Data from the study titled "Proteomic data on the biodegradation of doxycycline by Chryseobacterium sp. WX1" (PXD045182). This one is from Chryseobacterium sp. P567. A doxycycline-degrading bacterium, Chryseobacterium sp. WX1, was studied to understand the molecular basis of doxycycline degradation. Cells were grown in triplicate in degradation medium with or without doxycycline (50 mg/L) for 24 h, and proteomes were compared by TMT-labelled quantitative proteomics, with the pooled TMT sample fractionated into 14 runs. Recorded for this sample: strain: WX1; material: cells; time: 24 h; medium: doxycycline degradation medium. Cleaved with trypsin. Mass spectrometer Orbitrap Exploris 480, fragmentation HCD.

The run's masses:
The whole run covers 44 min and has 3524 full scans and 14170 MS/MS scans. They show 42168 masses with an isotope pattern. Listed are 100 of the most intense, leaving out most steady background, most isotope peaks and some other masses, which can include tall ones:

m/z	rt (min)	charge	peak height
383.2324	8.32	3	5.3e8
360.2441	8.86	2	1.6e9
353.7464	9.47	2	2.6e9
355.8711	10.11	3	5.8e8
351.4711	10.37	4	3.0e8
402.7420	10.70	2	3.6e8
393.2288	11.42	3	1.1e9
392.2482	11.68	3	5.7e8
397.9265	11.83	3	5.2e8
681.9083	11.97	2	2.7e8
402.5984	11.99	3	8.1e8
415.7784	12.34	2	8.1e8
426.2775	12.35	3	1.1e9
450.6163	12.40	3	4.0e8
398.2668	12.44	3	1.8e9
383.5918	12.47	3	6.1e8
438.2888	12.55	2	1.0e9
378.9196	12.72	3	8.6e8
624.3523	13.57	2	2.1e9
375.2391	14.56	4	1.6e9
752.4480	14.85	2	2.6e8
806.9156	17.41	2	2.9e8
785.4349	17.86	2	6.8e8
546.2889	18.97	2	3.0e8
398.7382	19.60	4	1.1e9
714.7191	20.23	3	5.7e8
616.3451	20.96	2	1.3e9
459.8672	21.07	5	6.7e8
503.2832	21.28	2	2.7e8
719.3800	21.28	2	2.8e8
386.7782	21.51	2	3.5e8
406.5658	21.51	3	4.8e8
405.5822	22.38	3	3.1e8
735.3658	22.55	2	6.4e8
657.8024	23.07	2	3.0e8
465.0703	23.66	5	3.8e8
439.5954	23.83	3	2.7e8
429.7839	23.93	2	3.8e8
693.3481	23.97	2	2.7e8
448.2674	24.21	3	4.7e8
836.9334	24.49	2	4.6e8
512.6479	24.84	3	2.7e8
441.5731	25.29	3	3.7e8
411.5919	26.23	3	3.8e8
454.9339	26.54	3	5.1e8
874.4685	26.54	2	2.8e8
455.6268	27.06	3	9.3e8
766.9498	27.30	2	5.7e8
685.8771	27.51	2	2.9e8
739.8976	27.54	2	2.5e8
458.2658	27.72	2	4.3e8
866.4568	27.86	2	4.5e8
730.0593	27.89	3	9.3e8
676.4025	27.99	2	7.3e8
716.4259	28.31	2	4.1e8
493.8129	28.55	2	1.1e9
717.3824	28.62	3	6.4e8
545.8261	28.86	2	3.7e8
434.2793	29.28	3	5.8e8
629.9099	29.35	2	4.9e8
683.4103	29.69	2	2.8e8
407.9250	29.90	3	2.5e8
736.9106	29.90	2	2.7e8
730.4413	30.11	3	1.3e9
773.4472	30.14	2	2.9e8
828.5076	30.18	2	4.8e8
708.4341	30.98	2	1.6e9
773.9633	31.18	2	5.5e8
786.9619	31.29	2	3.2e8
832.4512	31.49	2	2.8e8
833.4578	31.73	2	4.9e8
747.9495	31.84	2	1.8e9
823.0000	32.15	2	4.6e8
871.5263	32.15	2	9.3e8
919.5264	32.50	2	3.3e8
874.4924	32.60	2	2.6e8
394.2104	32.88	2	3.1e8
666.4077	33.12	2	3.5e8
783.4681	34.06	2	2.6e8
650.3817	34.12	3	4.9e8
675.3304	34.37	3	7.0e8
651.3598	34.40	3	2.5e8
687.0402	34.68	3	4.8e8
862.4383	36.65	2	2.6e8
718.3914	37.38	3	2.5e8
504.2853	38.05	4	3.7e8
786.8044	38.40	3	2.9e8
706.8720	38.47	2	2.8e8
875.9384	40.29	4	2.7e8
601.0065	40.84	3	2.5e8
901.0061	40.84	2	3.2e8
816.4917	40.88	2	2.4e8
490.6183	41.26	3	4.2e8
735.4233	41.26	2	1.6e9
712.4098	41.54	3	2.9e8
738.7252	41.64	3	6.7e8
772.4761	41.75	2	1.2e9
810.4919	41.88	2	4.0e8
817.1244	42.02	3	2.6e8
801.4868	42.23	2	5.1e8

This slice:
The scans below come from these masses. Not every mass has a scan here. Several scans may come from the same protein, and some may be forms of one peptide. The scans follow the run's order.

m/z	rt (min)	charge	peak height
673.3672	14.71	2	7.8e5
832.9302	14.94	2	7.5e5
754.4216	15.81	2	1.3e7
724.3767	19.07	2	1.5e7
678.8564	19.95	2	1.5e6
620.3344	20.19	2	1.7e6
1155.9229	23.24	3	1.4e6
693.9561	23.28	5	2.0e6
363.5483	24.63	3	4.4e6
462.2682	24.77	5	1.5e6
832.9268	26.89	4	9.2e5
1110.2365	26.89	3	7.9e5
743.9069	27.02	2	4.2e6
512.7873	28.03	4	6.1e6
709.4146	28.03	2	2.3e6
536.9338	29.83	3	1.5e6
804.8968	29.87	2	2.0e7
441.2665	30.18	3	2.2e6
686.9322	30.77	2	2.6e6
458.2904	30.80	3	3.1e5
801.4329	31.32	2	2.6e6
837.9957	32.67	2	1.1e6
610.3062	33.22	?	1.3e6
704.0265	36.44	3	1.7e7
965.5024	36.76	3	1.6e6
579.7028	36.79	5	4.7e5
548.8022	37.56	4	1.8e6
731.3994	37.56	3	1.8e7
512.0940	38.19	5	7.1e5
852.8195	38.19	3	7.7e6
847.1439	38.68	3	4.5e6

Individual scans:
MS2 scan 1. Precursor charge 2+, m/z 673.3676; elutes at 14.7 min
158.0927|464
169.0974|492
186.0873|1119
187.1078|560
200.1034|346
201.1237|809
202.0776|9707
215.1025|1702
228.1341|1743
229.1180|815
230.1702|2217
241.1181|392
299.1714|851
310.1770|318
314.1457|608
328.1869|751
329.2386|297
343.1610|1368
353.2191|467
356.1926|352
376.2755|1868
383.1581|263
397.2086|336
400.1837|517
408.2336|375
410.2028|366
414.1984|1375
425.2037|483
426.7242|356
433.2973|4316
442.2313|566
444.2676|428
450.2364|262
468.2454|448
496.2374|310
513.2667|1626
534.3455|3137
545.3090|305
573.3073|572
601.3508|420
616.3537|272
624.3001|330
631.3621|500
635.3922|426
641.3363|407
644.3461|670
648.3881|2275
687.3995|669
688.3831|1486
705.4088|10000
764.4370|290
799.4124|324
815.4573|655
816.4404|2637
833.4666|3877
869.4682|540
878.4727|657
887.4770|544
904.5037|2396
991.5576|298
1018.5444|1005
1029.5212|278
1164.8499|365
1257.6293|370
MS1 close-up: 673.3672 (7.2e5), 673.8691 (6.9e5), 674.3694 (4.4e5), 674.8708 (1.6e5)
Possible peptides:
1) VDLNAQGNTGK(+229.16) (prob. 99%)
Annotated peaks:
  705.4088 y5
  433.2973 y2
  833.4666 y6
  534.3455 y3
  816.4404 y6-NH3
  904.5037 y7
  648.3881 y4
  230.1702 tag ion
  376.2755 y1
  228.1341 internal-LN
  215.1025 b2
  513.2667 b5
  688.3831 y5-NH3
  414.1984 internal-DLNA
  343.1610 internal-DLN
  186.0873 internal-NA
  1018.5444 y8
  299.1714 internal-LNA
  229.1180 internal-DL
  201.1237 internal-DL-CO
  328.1869 b3
  687.3995 y5-H2O
  815.4573 y6-H2O
  314.1457 internal-NAQ
  442.2313 b4
  187.1078 a2
  887.4770 y7-NH3
  631.3621 y4-NH3
  425.2037 b4-NH3
  158.0927 internal-NA-CO
  408.2336 y6-H2O++
  200.1034 internal-AQ
  624.3001 b6-NH3
  310.1770 b3-H2O
  496.2374 b5-NH3

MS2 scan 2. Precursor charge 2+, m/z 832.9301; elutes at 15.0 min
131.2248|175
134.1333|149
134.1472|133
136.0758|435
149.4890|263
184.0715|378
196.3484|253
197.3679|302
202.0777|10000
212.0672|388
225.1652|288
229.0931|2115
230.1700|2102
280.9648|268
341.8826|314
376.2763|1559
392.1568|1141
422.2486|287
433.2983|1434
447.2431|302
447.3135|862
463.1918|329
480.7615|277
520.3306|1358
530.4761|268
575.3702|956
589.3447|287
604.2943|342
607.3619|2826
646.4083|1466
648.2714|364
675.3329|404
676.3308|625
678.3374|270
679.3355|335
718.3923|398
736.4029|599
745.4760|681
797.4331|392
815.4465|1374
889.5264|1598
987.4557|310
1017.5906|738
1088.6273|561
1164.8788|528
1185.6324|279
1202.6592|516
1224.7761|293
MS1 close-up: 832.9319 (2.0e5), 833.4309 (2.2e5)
Possible peptides:
1) NNYANAQGSVAQAK(+229.16) (prob. 99%)
Annotated peaks:
  229.0931 b2
  230.1700 tag ion
  889.5264 y7
  376.2763 y1
  646.4083 y4
  392.1568 b3
  575.3702 y3
  447.3135 y2
  1017.5906 y8
  745.4760 y5
  1088.6273 y9
  1202.6592 y10
  136.0758 Y immonium
  212.0672 b2-NH3
  648.2714 b6
  463.1918 b4
  1185.6324 y10-NH3

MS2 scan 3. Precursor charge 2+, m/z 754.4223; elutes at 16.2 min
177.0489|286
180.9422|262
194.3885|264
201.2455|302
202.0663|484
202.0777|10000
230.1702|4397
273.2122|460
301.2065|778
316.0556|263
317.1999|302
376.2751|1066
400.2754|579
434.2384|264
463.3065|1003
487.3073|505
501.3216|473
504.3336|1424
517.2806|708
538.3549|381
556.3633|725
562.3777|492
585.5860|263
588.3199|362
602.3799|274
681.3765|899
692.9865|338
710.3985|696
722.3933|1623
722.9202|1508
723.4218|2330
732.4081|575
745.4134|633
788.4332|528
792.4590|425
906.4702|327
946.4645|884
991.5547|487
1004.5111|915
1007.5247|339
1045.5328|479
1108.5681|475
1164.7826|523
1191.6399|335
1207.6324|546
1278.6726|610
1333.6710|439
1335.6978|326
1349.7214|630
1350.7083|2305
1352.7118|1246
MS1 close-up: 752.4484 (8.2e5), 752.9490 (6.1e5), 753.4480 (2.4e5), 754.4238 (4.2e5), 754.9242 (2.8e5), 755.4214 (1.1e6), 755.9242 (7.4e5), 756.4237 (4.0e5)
Possible peptides:
1) (+229.16)-SAEAQTEVSK(+229.16) (prob. 99%)
Annotated peaks:
  230.1702 tag ion
  376.2751 y1
  463.3065 y2
  946.4645 b7
  517.2806 b3
  745.4134 p-H2O++
  562.3777 y3
  991.5547 y7
  1045.5328 b8
  792.4590 y5
  588.3199 b4
  1191.6399 y9
  317.1999 b1

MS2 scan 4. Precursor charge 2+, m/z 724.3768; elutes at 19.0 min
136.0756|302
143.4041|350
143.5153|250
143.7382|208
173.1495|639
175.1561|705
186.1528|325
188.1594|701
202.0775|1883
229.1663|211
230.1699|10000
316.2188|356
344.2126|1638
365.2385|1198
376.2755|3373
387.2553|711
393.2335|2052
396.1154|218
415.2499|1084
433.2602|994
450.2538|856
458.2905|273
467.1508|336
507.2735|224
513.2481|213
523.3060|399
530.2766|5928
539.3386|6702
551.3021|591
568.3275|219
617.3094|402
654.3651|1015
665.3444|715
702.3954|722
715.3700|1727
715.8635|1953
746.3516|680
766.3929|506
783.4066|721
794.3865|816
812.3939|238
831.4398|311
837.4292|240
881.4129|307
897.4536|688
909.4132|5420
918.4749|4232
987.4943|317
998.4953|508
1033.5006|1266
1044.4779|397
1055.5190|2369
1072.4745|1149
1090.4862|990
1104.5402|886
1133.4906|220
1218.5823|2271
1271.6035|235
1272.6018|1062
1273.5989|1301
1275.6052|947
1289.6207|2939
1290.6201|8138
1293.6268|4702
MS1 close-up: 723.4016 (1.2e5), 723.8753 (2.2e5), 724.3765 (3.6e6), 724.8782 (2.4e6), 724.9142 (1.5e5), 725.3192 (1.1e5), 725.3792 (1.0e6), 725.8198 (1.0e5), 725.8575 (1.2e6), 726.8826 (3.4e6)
Possible peptides:
1) (+229.16)-YGTNEDYK(+229.16) (prob. 99%)
Annotated peaks:
  230.1699 tag ion
  539.3386 y2
  909.4132 b6
  376.2755 y1
  1055.5190 y7
  393.2335 b1
  715.8635 p-NH3++
  715.3700 p-H2O++
  365.2385 a1
  1072.4745 b7
  654.3651 y3
  450.2538 b2
  794.3865 b5
  783.4066 y4
  665.3444 b4
  897.4536 y5
  551.3021 b3
  998.4953 y6
  766.3929 a5
  523.3060 a3
  1044.4779 a7
  881.4129 a6
  136.0756 Y immonium

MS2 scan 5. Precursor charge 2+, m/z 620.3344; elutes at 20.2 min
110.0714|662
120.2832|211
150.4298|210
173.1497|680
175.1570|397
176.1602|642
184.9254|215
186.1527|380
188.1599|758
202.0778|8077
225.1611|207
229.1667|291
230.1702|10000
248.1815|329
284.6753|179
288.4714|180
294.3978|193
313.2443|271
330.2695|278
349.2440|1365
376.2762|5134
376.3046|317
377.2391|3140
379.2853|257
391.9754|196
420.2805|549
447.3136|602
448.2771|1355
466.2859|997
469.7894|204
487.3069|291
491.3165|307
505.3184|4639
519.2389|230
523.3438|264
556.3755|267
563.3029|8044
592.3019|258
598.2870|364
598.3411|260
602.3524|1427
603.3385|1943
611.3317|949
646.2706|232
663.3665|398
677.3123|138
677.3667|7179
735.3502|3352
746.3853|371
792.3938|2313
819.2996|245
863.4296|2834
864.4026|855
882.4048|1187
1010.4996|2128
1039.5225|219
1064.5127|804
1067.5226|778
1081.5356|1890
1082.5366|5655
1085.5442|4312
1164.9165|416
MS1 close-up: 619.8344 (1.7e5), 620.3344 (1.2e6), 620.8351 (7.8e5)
Possible peptides:
1) (+229.16)-FAN(+0.98)GDEK(+229.16) (prob. 98%)
Annotated peaks:
  230.1702 tag ion
  563.3029 b3
  677.3667 y4
  376.2762 y1
  505.3184 y2
  735.3502 b5
  377.2391 b1
  863.4296 y6
  792.3938 y5
  349.2440 a1
  448.2771 b2
  611.3317 p-H2O++
  420.2805 a2
  487.3069 y2-H2O

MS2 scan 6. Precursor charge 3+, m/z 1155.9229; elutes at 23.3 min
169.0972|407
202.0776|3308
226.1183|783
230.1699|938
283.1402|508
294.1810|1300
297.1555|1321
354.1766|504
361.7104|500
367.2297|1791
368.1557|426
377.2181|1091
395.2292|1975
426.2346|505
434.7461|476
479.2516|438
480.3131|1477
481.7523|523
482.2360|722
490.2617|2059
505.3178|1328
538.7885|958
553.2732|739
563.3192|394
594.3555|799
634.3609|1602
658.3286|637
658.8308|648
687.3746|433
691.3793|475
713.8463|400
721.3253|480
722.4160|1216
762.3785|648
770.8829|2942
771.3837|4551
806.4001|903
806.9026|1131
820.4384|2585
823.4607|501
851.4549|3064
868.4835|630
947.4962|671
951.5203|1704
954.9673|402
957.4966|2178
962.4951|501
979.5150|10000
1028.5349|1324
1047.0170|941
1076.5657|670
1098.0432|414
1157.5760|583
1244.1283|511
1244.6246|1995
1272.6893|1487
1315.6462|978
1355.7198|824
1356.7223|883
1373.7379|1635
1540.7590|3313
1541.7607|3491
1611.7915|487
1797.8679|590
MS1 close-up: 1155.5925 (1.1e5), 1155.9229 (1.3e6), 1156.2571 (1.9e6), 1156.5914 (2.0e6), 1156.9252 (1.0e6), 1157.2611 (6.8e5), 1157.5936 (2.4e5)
Possible peptides:
1) (+229.16)-HINQEQPPVTPAQGGAAPQGTEAHWEK(+229.16)E (prob. 99%)
Annotated peaks:
  979.5150 b6
  771.3837 y11++ isotope
  1541.7607 y27-NH3++
  1540.7590 y11
  851.4549 b5
  770.8829 y11++
  820.4384 y4
  957.4966 y5
  490.2617 b6++
  395.2292 internal-PPVT
  367.2297 b1
  951.5203 a6
  1373.7379 b10
  634.3609 y3
  1272.6893 b9
  480.3131 b2
  505.3178 y2
  1028.5349 y6
  297.1555 internal-PAQ
  294.1810 internal-PPV
  722.4160 b4
  806.9026 y12++ isotope
  1315.6462 y9
  538.7885 b7++
  1047.0170 y18++
  230.1699 tag ion
  806.4001 y12++
  1356.7223 b10-NH3
  1355.7198 b10-H2O
  594.3555 b3
  226.1183 internal-QP
  482.2360 internal-PAQGGA
  1076.5657 b7
  658.8308 y9++ isotope
  658.3286 y9++
  1157.5760 y7
  481.7523 b6-NH3++
  1244.1283 y22++
  283.1402 internal-PQG
  426.2346 b5++
  354.1766 internal-PAQG
  823.4607 a5
  962.4951 b6-NH3
  361.7104 b4++
  1611.7915 y12
  479.2516 y5++
  687.3746 b10++
  169.0972 internal-PA
  713.8463 y10-NH3++
  563.3192 internal-PPVTPA

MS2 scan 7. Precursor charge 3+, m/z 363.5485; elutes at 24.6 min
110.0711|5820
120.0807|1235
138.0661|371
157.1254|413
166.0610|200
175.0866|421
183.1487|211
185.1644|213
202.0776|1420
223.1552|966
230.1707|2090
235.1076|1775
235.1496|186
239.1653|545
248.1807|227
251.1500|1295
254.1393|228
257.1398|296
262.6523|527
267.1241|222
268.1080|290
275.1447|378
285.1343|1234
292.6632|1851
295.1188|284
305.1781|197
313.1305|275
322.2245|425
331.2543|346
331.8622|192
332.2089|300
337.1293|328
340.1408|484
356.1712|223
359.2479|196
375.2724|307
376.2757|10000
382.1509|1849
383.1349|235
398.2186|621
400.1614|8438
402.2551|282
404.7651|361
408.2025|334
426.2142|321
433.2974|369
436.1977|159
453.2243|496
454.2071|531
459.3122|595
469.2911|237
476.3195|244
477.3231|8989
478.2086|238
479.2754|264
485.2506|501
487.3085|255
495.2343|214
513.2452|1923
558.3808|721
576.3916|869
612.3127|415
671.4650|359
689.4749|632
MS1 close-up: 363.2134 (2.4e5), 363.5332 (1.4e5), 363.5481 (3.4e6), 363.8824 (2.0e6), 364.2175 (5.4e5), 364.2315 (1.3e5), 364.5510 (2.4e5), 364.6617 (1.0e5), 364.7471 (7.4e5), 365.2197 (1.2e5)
Possible peptides:
1) DFHLVTK(+229.16) (prob. 98%)
Annotated peaks:
  376.2757 y1
  477.3231 y2
  400.1614 b3
  110.0711 H immonium
  230.1707 tag ion
  513.2452 b4
  382.1509 b3-H2O
  235.1076 a2
  251.1500 internal-HL
  120.0807 F immonium
  285.1343 internal-FH
  223.1552 internal-HL-CO
  576.3916 y3
  558.3808 y3-H2O
  689.4749 y4
  398.2186 internal-FHL
  459.3122 y2-H2O
  239.1653 y2++
  485.2506 a4
  612.3127 b5
  404.7651 y5-H2O++
  671.4650 y4-H2O
  257.1398 internal-FH-CO
  487.3085 y6++
  495.2343 b4-H2O
  359.2479 y1-NH3

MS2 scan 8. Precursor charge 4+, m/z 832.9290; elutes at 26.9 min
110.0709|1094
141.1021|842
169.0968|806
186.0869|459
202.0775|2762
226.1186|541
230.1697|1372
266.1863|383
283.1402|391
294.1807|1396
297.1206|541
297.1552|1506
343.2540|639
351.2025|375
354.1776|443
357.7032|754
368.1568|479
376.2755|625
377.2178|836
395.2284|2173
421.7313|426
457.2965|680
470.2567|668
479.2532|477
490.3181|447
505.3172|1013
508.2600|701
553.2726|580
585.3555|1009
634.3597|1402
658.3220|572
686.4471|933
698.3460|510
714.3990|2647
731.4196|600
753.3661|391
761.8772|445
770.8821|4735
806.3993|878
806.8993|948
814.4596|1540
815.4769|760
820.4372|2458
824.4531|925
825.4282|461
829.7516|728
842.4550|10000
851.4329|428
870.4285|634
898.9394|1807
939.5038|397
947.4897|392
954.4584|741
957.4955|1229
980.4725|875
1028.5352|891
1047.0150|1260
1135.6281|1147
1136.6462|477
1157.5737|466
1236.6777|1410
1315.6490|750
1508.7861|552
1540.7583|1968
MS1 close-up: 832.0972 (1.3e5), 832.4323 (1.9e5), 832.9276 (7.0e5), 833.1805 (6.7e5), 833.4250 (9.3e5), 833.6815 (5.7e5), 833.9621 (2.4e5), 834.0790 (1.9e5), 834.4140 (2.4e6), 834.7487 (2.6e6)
Against scan 6, this peptide measures about 137.06 Da lighter. Shared peaks include that scan's y6, y7, y9, y9++, y11, y11++, y12++ and y18++. Moved by the same mass: scan 6's b2 to 343.2540 (b1 here), b3 to 457.2965 (b2 here), b4 to 585.3555 (b3 here), b5 to 714.3990 (b4 here), b6 to 842.4550 (b5 here).
Possible peptides:
1) (+229.16)-INQEQPPVTPAQGGAAPQGTEAHWEK(+229.16)E (prob. 99%)
Annotated peaks:
  842.4550 b5
  770.8821 y11++
  714.3990 b4
  820.4372 y4
  395.2284 internal-PPVT
  1540.7583 y11
  898.9394 y15++
  814.4596 a5
  297.1552 internal-PAQ
  1236.6777 b9
  634.3597 y3
  294.1807 internal-PPV
  230.1697 tag ion
  1047.0150 y18++
  957.4955 y5
  1135.6281 b8
  110.0709 H immonium
  505.3172 y2
  585.3555 b3
  806.8993 y12++ isotope
  1028.5352 y6
  806.3993 y12++
  141.1021 internal-PA-CO
  169.0968 internal-PA
  1315.6490 y9
  954.4584 y16-NH3++
  829.7516 y22+++
  457.2965 b2
  343.2540 b1
  870.4285 y14++
  658.3220 y9++
  226.1186 internal-QP
  698.3460 y18+++
  479.2532 y5++
  1157.5737 y7
  825.4282 b5-NH3
  186.0869 internal-QG
  761.8772 y11-H2O++
  354.1776 internal-PAQG
  939.5038 b6
  283.1402 internal-PQG

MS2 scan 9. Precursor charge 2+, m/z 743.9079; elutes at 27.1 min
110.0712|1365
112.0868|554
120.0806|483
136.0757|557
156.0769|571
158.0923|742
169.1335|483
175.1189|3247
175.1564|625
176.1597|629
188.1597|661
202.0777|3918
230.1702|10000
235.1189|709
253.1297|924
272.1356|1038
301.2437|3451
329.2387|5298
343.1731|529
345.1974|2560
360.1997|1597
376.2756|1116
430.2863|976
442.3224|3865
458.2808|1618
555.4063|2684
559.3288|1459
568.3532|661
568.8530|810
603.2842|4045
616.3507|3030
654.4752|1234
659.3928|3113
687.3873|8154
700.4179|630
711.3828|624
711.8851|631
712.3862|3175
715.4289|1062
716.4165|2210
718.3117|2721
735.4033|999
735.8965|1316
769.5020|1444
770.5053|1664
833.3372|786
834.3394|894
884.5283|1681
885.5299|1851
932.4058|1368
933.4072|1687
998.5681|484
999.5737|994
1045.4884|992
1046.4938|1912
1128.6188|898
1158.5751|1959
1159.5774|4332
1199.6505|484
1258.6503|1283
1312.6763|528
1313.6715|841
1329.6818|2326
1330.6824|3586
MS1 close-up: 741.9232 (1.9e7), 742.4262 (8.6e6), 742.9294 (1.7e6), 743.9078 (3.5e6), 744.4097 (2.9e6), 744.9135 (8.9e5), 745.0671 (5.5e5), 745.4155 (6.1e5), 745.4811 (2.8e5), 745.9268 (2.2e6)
Possible peptides:
1) (+229.16)-VLIVDDNEANR (prob. 99%)
Annotated peaks:
  230.1702 tag ion
  329.2387 b1
  603.2842 y5
  442.3224 b2
  301.2437 a1
  175.1189 y1
  718.3117 y6
  555.4063 b3
  1158.5751 y10
  885.5299 b6 isotope
  884.5283 b6
  360.1997 y3
  769.5020 b5
  932.4058 y8
  654.4752 b4
  272.1356 y2-NH3
  1045.4884 y9
  833.3372 y7
  158.0923 y1-NH3
  112.0868 R-NH3 immonium
  343.1731 y3-NH3
  998.5681 b7

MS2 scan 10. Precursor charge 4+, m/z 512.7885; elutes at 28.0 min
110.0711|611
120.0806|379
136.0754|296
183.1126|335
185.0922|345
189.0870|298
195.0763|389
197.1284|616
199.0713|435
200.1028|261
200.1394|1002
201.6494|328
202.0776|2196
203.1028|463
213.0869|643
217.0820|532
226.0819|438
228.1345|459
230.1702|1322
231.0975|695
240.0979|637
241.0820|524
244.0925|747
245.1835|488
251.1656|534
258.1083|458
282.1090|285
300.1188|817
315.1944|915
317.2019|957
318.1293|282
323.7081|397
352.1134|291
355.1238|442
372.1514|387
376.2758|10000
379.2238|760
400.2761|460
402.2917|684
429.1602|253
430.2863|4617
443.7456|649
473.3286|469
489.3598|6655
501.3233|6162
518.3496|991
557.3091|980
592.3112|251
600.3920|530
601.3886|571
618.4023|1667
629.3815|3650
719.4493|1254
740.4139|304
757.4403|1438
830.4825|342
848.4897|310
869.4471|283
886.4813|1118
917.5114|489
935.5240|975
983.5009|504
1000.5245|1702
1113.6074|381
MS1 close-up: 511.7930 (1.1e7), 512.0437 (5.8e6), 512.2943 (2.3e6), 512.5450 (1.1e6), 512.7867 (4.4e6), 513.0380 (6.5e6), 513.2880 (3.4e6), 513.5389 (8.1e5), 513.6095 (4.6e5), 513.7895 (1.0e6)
Possible peptides:
1) (+229.16)-SIAQQENISETELK(+229.16) (prob. 99%)
Annotated peaks:
  376.2758 y1
  489.3598 y2
  501.3233 b3
  430.2863 b2
  629.3815 b4
  1000.5245 b7
  618.4023 y3
  757.4403 b5
  230.1702 tag ion
  719.4493 y4
  886.4813 b6
  200.1394 internal-NI-CO
  935.5240 y6
  317.2019 b1
  300.1188 internal-SET-H2O
  244.0925 internal-EN
  231.0975 internal-ET
  402.2917 a2
  213.0869 internal-ET-H2O
  240.0979 internal-QE-H2O
  601.3886 a4
  217.0820 internal-SE
  600.3920 y3-H2O
  983.5009 b7-NH3
  917.5114 y6-H2O
  245.1835 y2++
  473.3286 a3
  203.1028 internal-ET-CO
  228.1345 internal-NI
  258.1083 internal-QE
  226.0819 internal-EN-H2O
  199.0713 internal-SE-H2O
  372.1514 internal-QEN
  1113.6074 b8
  830.4825 y5-H2O
  848.4897 y5
  740.4139 b5-NH3
  189.0870 internal-SE-CO
  318.1293 internal-SET
  200.1028 internal-AQ

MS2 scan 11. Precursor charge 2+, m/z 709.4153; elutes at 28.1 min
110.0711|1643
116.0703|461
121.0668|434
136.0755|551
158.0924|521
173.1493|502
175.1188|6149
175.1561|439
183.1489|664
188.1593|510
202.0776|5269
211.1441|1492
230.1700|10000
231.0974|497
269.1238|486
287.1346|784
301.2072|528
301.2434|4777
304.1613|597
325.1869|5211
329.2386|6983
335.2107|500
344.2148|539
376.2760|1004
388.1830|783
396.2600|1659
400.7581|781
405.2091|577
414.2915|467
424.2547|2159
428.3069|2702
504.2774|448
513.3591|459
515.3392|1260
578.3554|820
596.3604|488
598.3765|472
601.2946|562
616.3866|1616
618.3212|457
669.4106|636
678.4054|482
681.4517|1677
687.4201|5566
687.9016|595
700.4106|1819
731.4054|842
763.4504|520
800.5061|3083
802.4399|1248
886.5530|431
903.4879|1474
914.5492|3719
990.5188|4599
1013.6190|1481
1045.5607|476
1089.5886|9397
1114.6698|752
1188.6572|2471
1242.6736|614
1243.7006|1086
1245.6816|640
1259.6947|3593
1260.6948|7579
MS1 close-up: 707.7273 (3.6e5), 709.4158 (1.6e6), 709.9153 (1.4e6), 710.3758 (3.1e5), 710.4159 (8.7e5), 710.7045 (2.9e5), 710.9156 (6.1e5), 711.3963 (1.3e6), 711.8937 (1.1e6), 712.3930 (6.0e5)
Possible peptides:
1) (+229.16)-VVSTALNVTER (prob. 99%)
Annotated peaks:
  230.1700 tag ion
  1089.5886 y10
  329.2386 b1
  175.1188 y1
  687.4201 b5
  301.2434 a1
  990.5188 y9
  914.5492 b7
  800.5061 b6
  428.3069 b2
  700.4106 p-H2O++
  616.3866 b4
  1013.6190 b8
  903.4879 y8
  515.3392 b3
  802.4399 y7
  1243.7006 b10
  731.4054 y6
  287.1346 y2-NH3
  388.1830 y3-NH3
  1114.6698 b9
  669.4106 b5-H2O
  304.1613 y2
  405.2091 y3
  601.2946 y5-NH3
  158.0924 y1-NH3
  231.0974 internal-TE
  598.3765 b4-H2O
  618.3212 y5
  504.2774 y4
  886.5530 a7

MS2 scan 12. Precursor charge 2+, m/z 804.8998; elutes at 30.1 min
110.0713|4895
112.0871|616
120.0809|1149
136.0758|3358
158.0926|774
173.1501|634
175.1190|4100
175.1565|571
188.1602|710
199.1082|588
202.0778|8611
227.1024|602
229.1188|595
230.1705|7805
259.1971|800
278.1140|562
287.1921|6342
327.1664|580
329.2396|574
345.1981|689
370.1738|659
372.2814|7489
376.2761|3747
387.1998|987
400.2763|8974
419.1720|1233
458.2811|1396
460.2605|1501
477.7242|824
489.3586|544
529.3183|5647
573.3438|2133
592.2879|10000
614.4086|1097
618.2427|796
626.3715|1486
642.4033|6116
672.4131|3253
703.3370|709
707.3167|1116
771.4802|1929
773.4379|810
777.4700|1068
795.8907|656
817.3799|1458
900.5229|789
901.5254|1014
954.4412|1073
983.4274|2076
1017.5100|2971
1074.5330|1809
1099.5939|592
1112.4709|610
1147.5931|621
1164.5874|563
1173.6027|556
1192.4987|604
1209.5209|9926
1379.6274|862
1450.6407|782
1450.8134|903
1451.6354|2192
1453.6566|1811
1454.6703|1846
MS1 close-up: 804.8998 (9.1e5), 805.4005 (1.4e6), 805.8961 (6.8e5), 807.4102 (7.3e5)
Possible peptides:
1) (+229.16)-GIPEFEDGVC(+57.02)TR (prob. 99%)
Annotated peaks:
  592.2879 y5
  1209.5209 y10
  400.2763 b2
  230.1705 tag ion
  372.2814 a2
  287.1921 b1
  175.1190 y1
  1017.5100 b7
  983.4274 y8
  1074.5330 b8
  626.3715 b4
  419.1720 y3-NH3
  120.0809 F immonium
  707.3167 y6
  773.4379 b5
  259.1971 a1
  618.2427 internal-PEFED
  158.0926 y1-NH3
  795.8907 p-H2O++
  112.0871 R-NH3 immonium
  1112.4709 y9
  1192.4987 y10-NH3
  227.1024 internal-PE
  199.1082 internal-PE-CO
  1173.6027 b9

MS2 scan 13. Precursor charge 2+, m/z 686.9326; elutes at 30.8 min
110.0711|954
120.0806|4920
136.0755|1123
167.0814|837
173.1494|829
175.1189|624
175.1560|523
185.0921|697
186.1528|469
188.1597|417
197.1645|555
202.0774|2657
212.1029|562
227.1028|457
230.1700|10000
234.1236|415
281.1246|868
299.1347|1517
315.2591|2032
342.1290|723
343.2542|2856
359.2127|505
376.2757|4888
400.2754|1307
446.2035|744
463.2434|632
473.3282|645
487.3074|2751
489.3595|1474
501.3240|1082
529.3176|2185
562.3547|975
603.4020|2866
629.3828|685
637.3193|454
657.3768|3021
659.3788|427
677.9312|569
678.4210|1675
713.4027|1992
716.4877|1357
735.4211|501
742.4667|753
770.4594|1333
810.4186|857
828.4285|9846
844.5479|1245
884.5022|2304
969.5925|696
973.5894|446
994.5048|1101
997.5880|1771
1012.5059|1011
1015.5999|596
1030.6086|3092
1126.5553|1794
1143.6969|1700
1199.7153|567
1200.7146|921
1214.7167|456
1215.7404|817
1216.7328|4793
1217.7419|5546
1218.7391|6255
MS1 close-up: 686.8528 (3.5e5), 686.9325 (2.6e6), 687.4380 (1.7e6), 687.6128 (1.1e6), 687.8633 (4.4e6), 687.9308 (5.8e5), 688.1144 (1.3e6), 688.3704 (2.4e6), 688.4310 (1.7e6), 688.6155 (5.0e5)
Possible peptides:
1) (+229.16)-LGEQINIK(+229.16) (prob. 99%)
Annotated peaks:
  230.1700 tag ion
  376.2757 y1
  1030.6086 y7
  657.3768 b4
  603.4020 y3
  343.2542 b1
  884.5022 b6
  529.3176 b3
  315.2591 a1
  997.5880 b7
  678.4210 p-NH3++
  489.3595 y2
  716.4877 y4
  770.4594 b5
  400.2754 b2
  844.5479 y5
  501.3240 a3
  742.4667 a5
  969.5925 a7
  629.3828 a4
  677.9312 p-H2O++
  973.5894 y6

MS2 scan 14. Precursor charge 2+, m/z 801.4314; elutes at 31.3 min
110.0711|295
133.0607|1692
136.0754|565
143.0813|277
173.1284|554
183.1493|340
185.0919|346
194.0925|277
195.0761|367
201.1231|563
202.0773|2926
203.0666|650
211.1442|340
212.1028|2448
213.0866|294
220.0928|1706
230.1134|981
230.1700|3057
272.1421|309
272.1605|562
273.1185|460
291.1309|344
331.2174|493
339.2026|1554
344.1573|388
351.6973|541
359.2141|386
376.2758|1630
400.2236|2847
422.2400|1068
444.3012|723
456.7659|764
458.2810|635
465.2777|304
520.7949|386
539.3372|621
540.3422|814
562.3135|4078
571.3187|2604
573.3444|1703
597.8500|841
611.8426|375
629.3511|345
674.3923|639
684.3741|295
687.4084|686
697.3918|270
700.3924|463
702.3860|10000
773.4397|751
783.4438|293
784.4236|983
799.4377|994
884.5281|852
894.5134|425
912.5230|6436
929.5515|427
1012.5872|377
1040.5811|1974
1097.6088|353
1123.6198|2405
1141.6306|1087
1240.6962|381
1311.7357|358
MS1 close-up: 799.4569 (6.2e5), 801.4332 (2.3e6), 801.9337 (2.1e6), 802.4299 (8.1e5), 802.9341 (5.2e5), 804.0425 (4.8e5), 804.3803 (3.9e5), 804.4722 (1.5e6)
Possible peptides:
1) (+229.16)-TIEEPLQTVAASN (prob. 99%)
Annotated peaks:
  702.3860 b4
  912.5230 b6
  230.1700 tag ion
  212.1028 internal-QT-H2O
  1123.6198 b8-H2O
  1040.5811 b7
  220.0928 y2
  573.3444 b3
  133.0607 y1
  339.2026 internal-PLQ
  1141.6306 b8
  799.4377 b5
  230.1134 internal-QT
  884.5281 a6
  444.3012 b2
  203.0666 y2-NH3
  674.3923 a4
  201.1231 internal-TV
  272.1605 internal-TVA
  173.1284 internal-TV-CO
  331.2174 b1
  273.1185 y3-H2O
  894.5134 b6-H2O
  344.1573 y4-H2O
  1240.6962 b9
  1012.5872 a7
  1311.7357 b10
  291.1309 y3
  183.1493 internal-PL-CO
  211.1442 internal-PL
  684.3741 b4-H2O
  143.0813 internal-AA

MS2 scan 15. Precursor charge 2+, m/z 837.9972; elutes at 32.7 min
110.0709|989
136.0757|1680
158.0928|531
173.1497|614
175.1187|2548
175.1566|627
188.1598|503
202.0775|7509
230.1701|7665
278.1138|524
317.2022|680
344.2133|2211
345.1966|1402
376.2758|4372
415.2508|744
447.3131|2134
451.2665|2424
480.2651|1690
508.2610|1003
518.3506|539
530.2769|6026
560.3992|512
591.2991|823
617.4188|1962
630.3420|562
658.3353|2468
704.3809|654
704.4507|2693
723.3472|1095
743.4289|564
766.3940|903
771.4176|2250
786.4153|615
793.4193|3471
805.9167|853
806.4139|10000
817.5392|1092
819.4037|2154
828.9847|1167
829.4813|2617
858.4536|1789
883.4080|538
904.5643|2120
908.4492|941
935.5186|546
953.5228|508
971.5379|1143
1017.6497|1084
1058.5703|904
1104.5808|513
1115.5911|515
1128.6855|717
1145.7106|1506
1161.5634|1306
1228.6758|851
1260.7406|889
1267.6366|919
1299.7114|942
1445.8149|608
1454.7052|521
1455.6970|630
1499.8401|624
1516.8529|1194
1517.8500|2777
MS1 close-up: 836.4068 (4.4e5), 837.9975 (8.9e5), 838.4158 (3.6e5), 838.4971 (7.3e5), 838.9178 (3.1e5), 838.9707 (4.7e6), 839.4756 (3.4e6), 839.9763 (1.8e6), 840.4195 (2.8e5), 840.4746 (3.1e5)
Possible peptides:
1) (+229.16)-NADQLSLSGLAK(+229.16) (prob. 90%)
Annotated peaks:
  230.1701 tag ion
  530.2769 b3
  376.2758 y1
  704.4507 y5
  829.4813 p-NH3++
  658.3353 b4
  771.4176 b5
  344.2133 b1
  447.3131 y2
  904.5643 y7
  617.4188 y4
  858.4536 b6
  1145.7106 y9
  828.9847 p-H2O++
  971.5379 b7
  817.5392 y6
  1017.6497 y8
  1299.7114 b11
  1058.5703 b8
  1260.7406 y10
  1228.6758 b10
  415.2508 b2
  1128.6855 y9-NH3
  743.4289 a5
  630.3420 a4
  1115.5911 b9
  560.3992 y3
  953.5228 b7-H2O

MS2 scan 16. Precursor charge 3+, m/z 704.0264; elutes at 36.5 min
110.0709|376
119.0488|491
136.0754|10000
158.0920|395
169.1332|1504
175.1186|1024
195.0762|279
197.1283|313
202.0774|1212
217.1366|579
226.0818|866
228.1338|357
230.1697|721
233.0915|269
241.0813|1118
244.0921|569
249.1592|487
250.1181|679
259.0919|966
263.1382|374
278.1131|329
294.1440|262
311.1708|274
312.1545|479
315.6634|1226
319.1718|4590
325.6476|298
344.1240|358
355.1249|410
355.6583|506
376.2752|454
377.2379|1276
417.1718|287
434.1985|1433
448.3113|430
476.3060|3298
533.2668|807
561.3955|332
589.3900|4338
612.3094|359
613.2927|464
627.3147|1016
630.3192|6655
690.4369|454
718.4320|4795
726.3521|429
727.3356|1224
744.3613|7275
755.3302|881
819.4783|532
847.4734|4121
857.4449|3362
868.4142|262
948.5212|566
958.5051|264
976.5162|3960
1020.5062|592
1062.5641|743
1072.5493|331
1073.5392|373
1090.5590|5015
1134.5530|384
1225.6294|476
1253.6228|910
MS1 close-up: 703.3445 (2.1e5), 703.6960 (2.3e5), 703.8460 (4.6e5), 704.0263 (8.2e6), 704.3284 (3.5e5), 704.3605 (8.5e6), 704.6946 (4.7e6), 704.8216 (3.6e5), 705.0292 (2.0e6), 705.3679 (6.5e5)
Possible peptides:
1) (+229.16)-FVIEEENYINPVDSGR (prob. 99%)
Annotated peaks:
  136.0754 Y immonium
  744.3613 y7
  630.3192 y6
  1090.5590 b7
  718.4320 b4
  319.1718 y3
  589.3900 b3
  847.4734 b5
  976.5162 b6
  857.4449 y8
  476.3060 b2
  169.1332 internal-PV-CO
  434.1985 y4
  377.2379 b1
  315.6634 y6++
  727.3356 y7-NH3
  241.0813 internal-EE-H2O
  175.1186 y1
  259.0919 internal-EE
  1253.6228 b8
  226.0818 internal-EN-H2O
  533.2668 y5
  1062.5641 a7
  230.1697 tag ion
  250.1181 internal-NY-CO
  1020.5062 y9
  244.0921 internal-EN
  948.5212 a6
  819.4783 a5
  312.1545 internal-PVD
  1225.6294 a8
  613.2927 y6-NH3
  690.4369 a4
  448.3113 a2
  726.3521 y7-H2O
  158.0920 y1-NH3
  1134.5530 y10
  1073.5392 b7-NH3
  612.3094 y6-H2O
  228.1338 internal-IN
  561.3955 a3
  1072.5493 b7-H2O
  278.1131 internal-NY
  197.1283 internal-PV
  417.1718 y4-NH3
  311.1708 internal-NPV
  958.5051 b6-H2O

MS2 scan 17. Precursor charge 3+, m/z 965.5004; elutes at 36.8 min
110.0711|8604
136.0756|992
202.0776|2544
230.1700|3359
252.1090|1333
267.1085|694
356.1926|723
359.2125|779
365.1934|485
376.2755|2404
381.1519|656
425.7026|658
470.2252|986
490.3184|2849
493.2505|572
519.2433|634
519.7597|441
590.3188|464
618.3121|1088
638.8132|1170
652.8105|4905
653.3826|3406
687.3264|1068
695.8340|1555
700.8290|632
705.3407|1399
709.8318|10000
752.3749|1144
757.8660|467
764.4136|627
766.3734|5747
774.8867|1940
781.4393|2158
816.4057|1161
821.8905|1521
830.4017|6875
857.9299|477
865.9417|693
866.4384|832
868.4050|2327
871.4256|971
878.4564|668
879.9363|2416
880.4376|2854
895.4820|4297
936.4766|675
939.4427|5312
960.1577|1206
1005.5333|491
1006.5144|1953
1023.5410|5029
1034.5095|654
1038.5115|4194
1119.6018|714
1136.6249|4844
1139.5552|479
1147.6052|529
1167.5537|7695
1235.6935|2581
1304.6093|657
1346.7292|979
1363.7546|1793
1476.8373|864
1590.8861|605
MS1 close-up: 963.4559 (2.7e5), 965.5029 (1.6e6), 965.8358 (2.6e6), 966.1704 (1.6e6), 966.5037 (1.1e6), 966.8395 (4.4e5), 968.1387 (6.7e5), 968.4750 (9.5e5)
Possible peptides:
1) (+229.16)-EC(+57.02)VSYAVEHNLQVIQNQYNK(+229.16) (prob. 99%)
Annotated peaks:
  709.8318 b10++
  110.0711 H immonium
  1167.5537 b8
  830.4017 b12++
  766.3734 b11++
  939.4427 b6
  1023.5410 y6
  652.8105 b9++
  1136.6249 y7
  895.4820 y5
  1038.5115 b7
  653.3826 y3
  230.1700 tag ion
  880.4376 b13++ isotope
  490.3184 y2
  1235.6935 y8
  879.9363 b13++
  376.2755 y1
  868.4050 b5
  781.4393 y4
  1006.5144 y6-NH3
  1363.7546 y9
  821.8905 b12-NH3++
  705.3407 b4
  252.1090 internal-HN
  618.3121 b3
  687.3264 b4-H2O
  136.0756 Y immonium
  1346.7292 y9-NH3
  871.4256 b13-NH3++
  1476.8373 y10
  359.2125 b1
  356.1926 internal-NLQ
  1119.6018 y7-NH3
  267.1085 internal-EH
  936.4766 b14++
  878.4564 y5-NH3
  1304.6093 b9
  381.1519 internal-EHN
  519.2433 b2
  700.8290 b10-H2O++
  764.4136 y4-NH3
  1590.8861 y11
  493.2505 internal-HNLQ
  1005.5333 y15-NH3++
  365.1934 internal-HNL
  1139.5552 a8
  757.8660 b11-NH3++
  590.3188 a3

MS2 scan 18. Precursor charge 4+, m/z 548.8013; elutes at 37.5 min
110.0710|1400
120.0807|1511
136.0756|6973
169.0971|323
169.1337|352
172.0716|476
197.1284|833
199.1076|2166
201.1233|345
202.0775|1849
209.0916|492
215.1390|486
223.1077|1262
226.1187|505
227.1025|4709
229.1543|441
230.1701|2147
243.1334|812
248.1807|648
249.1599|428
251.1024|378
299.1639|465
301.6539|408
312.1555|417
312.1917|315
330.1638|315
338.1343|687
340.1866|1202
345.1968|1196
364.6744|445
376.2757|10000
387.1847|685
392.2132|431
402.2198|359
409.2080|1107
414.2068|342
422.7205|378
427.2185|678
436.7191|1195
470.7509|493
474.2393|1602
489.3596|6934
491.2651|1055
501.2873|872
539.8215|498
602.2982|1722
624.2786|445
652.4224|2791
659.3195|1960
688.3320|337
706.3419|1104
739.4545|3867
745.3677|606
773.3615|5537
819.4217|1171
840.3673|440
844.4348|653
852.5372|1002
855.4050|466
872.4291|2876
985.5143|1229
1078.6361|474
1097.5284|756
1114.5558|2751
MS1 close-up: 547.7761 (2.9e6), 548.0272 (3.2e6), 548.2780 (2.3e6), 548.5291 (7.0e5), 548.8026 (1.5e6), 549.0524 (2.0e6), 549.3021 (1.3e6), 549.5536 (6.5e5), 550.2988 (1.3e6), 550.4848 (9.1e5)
Possible peptides:
1) (+229.16)-DEQGNVLEPEISYLK(+229.16) (prob. 99%)
Annotated peaks:
  376.2757 y1
  136.0756 Y immonium
  489.3596 y2
  773.3615 b5
  227.1025 internal-EP
  739.4545 y4
  872.4291 b6
  652.4224 y3
  1114.5558 b8
  199.1076 internal-EP-CO
  230.1701 tag ion
  659.3195 b4
  602.2982 b3
  474.2393 b2
  223.1077 internal-SY-CO
  985.5143 b7
  340.1866 internal-LEP
  345.1968 b1
  852.5372 y5
  243.1334 internal-LE
  1097.5284 b8-NH3
  427.2185 internal-PEIS
  844.4348 a6
  745.3677 a5
  539.8215 y7++
  209.0916 internal-EP-H2O
  215.1390 internal-LE-CO
  172.0716 internal-GN
  1078.6361 y7
  855.4050 b6-NH3
  312.1555 internal-EIS-H2O
  251.1024 internal-SY
  201.1233 internal-IS
  330.1638 internal-EIS

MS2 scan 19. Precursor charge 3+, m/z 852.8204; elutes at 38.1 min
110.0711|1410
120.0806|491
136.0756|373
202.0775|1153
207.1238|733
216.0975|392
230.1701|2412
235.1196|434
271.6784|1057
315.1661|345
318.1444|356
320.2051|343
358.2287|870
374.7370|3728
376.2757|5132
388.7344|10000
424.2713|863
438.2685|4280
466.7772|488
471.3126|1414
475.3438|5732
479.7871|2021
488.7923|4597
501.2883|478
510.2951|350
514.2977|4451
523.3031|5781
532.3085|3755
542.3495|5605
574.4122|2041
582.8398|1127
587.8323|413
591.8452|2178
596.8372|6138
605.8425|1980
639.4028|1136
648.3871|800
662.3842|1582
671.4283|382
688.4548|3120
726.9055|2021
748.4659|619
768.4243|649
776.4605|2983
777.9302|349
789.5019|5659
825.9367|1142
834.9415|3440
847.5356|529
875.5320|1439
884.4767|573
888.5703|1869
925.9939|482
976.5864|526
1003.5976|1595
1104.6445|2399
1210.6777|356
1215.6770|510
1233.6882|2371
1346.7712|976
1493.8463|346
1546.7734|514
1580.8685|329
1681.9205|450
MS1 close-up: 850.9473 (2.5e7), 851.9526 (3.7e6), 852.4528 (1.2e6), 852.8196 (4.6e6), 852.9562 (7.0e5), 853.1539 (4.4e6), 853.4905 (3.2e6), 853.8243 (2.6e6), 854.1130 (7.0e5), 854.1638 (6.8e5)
Possible peptides:
1) (+229.16)-QIAPHVTSFIETDVTNVVK(+229.16) (prob. 99%)
Annotated peaks:
  388.7344 b5++
  596.8372 b9-H2O++
  523.3031 b8-H2O++
  475.3438 y2
  789.5019 y5
  542.3495 b3
  376.2757 y1
  488.7923 b7++
  438.2685 b6++
  532.3085 b8++
  834.9415 b13++
  688.4548 y4
  776.4605 b5
  230.1701 tag ion
  1104.6445 y8
  1233.6882 y9
  574.4122 y3
  479.7871 b7-H2O++
  726.9055 b11++
  605.8425 b9++
  888.5703 y6
  1003.5976 y7
  662.3842 b10++
  875.5320 b6
  471.3126 b2
  110.0711 H immonium
  825.9367 b13-H2O++
  639.4028 b4
  1346.7712 y10
  358.2287 b1
  207.1238 internal-PH-CO
  768.4243 b12-H2O++
  748.4659 a5
  884.4767 b14++
  847.5356 a6
  976.5864 b7
  1215.6770 y9-H2O
  120.0806 F immonium
  925.9939 b15-H2O++
  1681.9205 y13
  235.1196 internal-PH
  216.0975 internal-TN
  671.4283 y4-NH3
  1210.6777 b9
  1493.8463 y11
  315.1661 internal-VTN
  1580.8685 y12

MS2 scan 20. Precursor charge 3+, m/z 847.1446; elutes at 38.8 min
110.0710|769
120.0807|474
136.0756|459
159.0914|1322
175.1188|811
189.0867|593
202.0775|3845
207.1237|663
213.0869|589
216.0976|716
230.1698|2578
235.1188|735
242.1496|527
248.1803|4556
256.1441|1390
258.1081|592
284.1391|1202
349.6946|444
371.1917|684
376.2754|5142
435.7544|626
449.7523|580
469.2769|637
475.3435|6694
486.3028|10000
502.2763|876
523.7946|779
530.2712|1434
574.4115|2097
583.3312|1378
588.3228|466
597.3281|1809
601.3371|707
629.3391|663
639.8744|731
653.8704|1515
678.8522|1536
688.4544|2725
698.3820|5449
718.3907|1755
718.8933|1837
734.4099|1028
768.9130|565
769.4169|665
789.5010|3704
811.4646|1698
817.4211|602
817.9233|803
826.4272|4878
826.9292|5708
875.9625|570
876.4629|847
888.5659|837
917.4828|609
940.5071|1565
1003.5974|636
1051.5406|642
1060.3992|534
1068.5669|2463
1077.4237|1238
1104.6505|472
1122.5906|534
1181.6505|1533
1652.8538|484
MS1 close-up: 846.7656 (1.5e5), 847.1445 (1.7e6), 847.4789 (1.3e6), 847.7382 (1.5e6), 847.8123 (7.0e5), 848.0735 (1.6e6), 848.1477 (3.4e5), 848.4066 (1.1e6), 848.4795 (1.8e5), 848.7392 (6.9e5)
Against scan 19, the neutral mass is about 17.03 Da lighter. Recurring here: that scan's y1, y2, y3, y4, y5, y6, y7 and y8. Moved by the same mass, divided by the ion's charge: that scan's b8++ to 523.7946, b9++ to 597.3281, b10++ to 653.8704, b11++ to 718.3907, b13++ to 826.4272.
Possible peptides:
1) (+229.16)-Q(-17.03)IAPHVTSFIETDVTNVVK(+229.16) (prob. 65%)
Annotated peaks:
  475.3435 y2
  826.9292 b13++ isotope
  376.2754 y1
  826.4272 b13++
  789.5010 y5
  688.4544 y4
  230.1698 tag ion
  574.4115 y3
  718.8933 b11++ isotope
  597.3281 b9++
  718.3907 b11++
  653.8704 b10++
  876.4629 b14++ isotope
  888.5659 y6
  817.9233 b13-NH3++
  523.7946 b8++
  110.0710 H immonium
  769.4169 b12++ isotope
  1003.5974 y7
  917.4828 b15-H2O++
  817.4211 b13-H2O++
  875.9625 b14++
  768.9130 b12++
  120.0807 F immonium
  1104.6505 y8
  588.3228 b9-H2O++

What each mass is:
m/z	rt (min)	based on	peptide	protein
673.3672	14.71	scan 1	VDLNAQGNTGK(+229.16)	DUF3857 domain-containing protein (A0A411DK98)
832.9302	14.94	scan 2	NNYANAQGSVAQAK(+229.16)	TolC family protein (A0A411DS24)
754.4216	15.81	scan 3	(+229.16)-SAEAQTEVSK(+229.16)	a variant or close relative of TolC family protein (A0A411DS24)
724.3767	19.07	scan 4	(+229.16)-YGTNEDYK(+229.16)	Alpha-amlyase (A0A411DLZ1)
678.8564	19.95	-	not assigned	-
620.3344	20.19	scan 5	(+229.16)-FAN(+0.98)GDEK(+229.16)	Alpha-amlyase (A0A411DLZ1)
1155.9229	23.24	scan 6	(+229.16)-HINQEQPPVTPAQGGAAPQGTEAHWEK(+229.16)E	C-type cytochrome (A0A411DP69)
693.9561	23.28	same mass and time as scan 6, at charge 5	(+229.16)-HINQEQPPVTPAQGGAAPQGTEAHWEK(+229.16)E	C-type cytochrome (A0A411DP69)
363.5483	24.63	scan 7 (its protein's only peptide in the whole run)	DFHLVTK(+229.16)	a variant or close relative of Uncharacterized protein (A0A411DQ57) (rests on one peptide)
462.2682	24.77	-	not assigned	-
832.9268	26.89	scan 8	(+229.16)-INQEQPPVTPAQGGAAPQGTEAHWEK(+229.16)E	C-type cytochrome (A0A411DP69)
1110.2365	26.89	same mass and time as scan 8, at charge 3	(+229.16)-INQEQPPVTPAQGGAAPQGTEAHWEK(+229.16)E	C-type cytochrome (A0A411DP69)
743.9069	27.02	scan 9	(+229.16)-VLIVDDNEANR	histidine kinase (A0A411DLB2)
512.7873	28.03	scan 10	(+229.16)-SIAQQENISETELK(+229.16)	a variant or close relative of Dihydrolipoamide acetyltransferase component of pyruvate dehydrogenase complex (A0AAD0YYC0)
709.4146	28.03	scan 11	(+229.16)-VVSTALNVTER	histidine kinase (A0A411DLB2)
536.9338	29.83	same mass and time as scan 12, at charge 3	(+229.16)-GIPEFEDGVC(+57.02)TR	histidine kinase (A0A411DLB2)
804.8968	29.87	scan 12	(+229.16)-GIPEFEDGVC(+57.02)TR	histidine kinase (A0A411DLB2)
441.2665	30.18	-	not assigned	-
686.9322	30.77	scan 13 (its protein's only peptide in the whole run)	(+229.16)-LGEQINIK(+229.16)	DUF2132 domain-containing protein (A0A411DPJ6) (rests on one peptide)
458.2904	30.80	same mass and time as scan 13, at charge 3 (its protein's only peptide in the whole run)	(+229.16)-LGEQINIK(+229.16)	DUF2132 domain-containing protein (A0A411DPJ6) (rests on one peptide)
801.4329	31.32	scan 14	(+229.16)-TIEEPLQTVAASN	Dihydrolipoamide acetyltransferase component of pyruvate dehydrogenase complex (A0AAD0YYC0)
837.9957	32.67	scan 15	(+229.16)-NADQLSLSGLAK(+229.16)	Dihydrolipoamide acetyltransferase component of pyruvate dehydrogenase complex (A0AAD0YYC0)
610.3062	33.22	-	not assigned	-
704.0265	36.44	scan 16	(+229.16)-FVIEEENYINPVDSGR	DUF3857 domain-containing protein (A0A411DK98)
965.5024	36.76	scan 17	(+229.16)-EC(+57.02)VSYAVEHNLQVIQNQYNK(+229.16)	TolC family protein (A0A411DS24)
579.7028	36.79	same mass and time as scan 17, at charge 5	(+229.16)-EC(+57.02)VSYAVEHNLQVIQNQYNK(+229.16)	TolC family protein (A0A411DS24)
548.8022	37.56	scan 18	(+229.16)-DEQGNVLEPEISYLK(+229.16)	DUF3857 domain-containing protein (A0A411DK98)
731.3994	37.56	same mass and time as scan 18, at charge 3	(+229.16)-DEQGNVLEPEISYLK(+229.16)	DUF3857 domain-containing protein (A0A411DK98)
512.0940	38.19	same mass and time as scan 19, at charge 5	(+229.16)-QIAPHVTSFIETDVTNVVK(+229.16)	Dihydrolipoamide acetyltransferase component of pyruvate dehydrogenase complex (A0AAD0YYC0)
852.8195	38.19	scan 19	(+229.16)-QIAPHVTSFIETDVTNVVK(+229.16)	Dihydrolipoamide acetyltransferase component of pyruvate dehydrogenase complex (A0AAD0YYC0)
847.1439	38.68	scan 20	(+229.16)-Q(-17.03)IAPHVTSFIETDVTNVVK(+229.16) (uncertain)	Dihydrolipoamide acetyltransferase component of pyruvate dehydrogenase complex (A0AAD0YYC0), if the peptide is right

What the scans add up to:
- Scans 1, 16 and 18: 3 peptides of DUF3857 domain-containing protein (EU348_06140, A0A411DK98, Chryseobacterium indologenes). These scans cover residues 207-221, 226-241 and 440-450 of its 673 residues.
- Scans 2, 3 and 17: 3 peptides of TolC family protein (EU348_18935, A0A411DS24, Chryseobacterium indologenes) or of its close relatives.
- Scans 4 and 5: 2 peptides of Alpha-amlyase (EU348_09385, A0A411DLZ1, Chryseobacterium indologenes). These scans cover residues 132-138 and 210-217 of its 619 residues.
- Scans 6 and 8: 2 peptides of C-type cytochrome (EU348_13255, A0A411DP69, Chryseobacterium indologenes). These scans cover residues 266-293 of its 293 residues.
- Scans 9, 11 and 12: 3 peptides of histidine kinase (EU348_08015, A0A411DLB2, Chryseobacterium indologenes). These scans cover residues 390-400, 504-515 and 916-926 of its 1308 residues.
- Scans 10, 14, 15 and 19: 4 peptides of Dihydrolipoamide acetyltransferase component of pyruvate dehydrogenase complex (EG352_04380, A0AAD0YYC0, Chryseobacterium indologenes) or of its close relatives. Scan 20 may belong here too.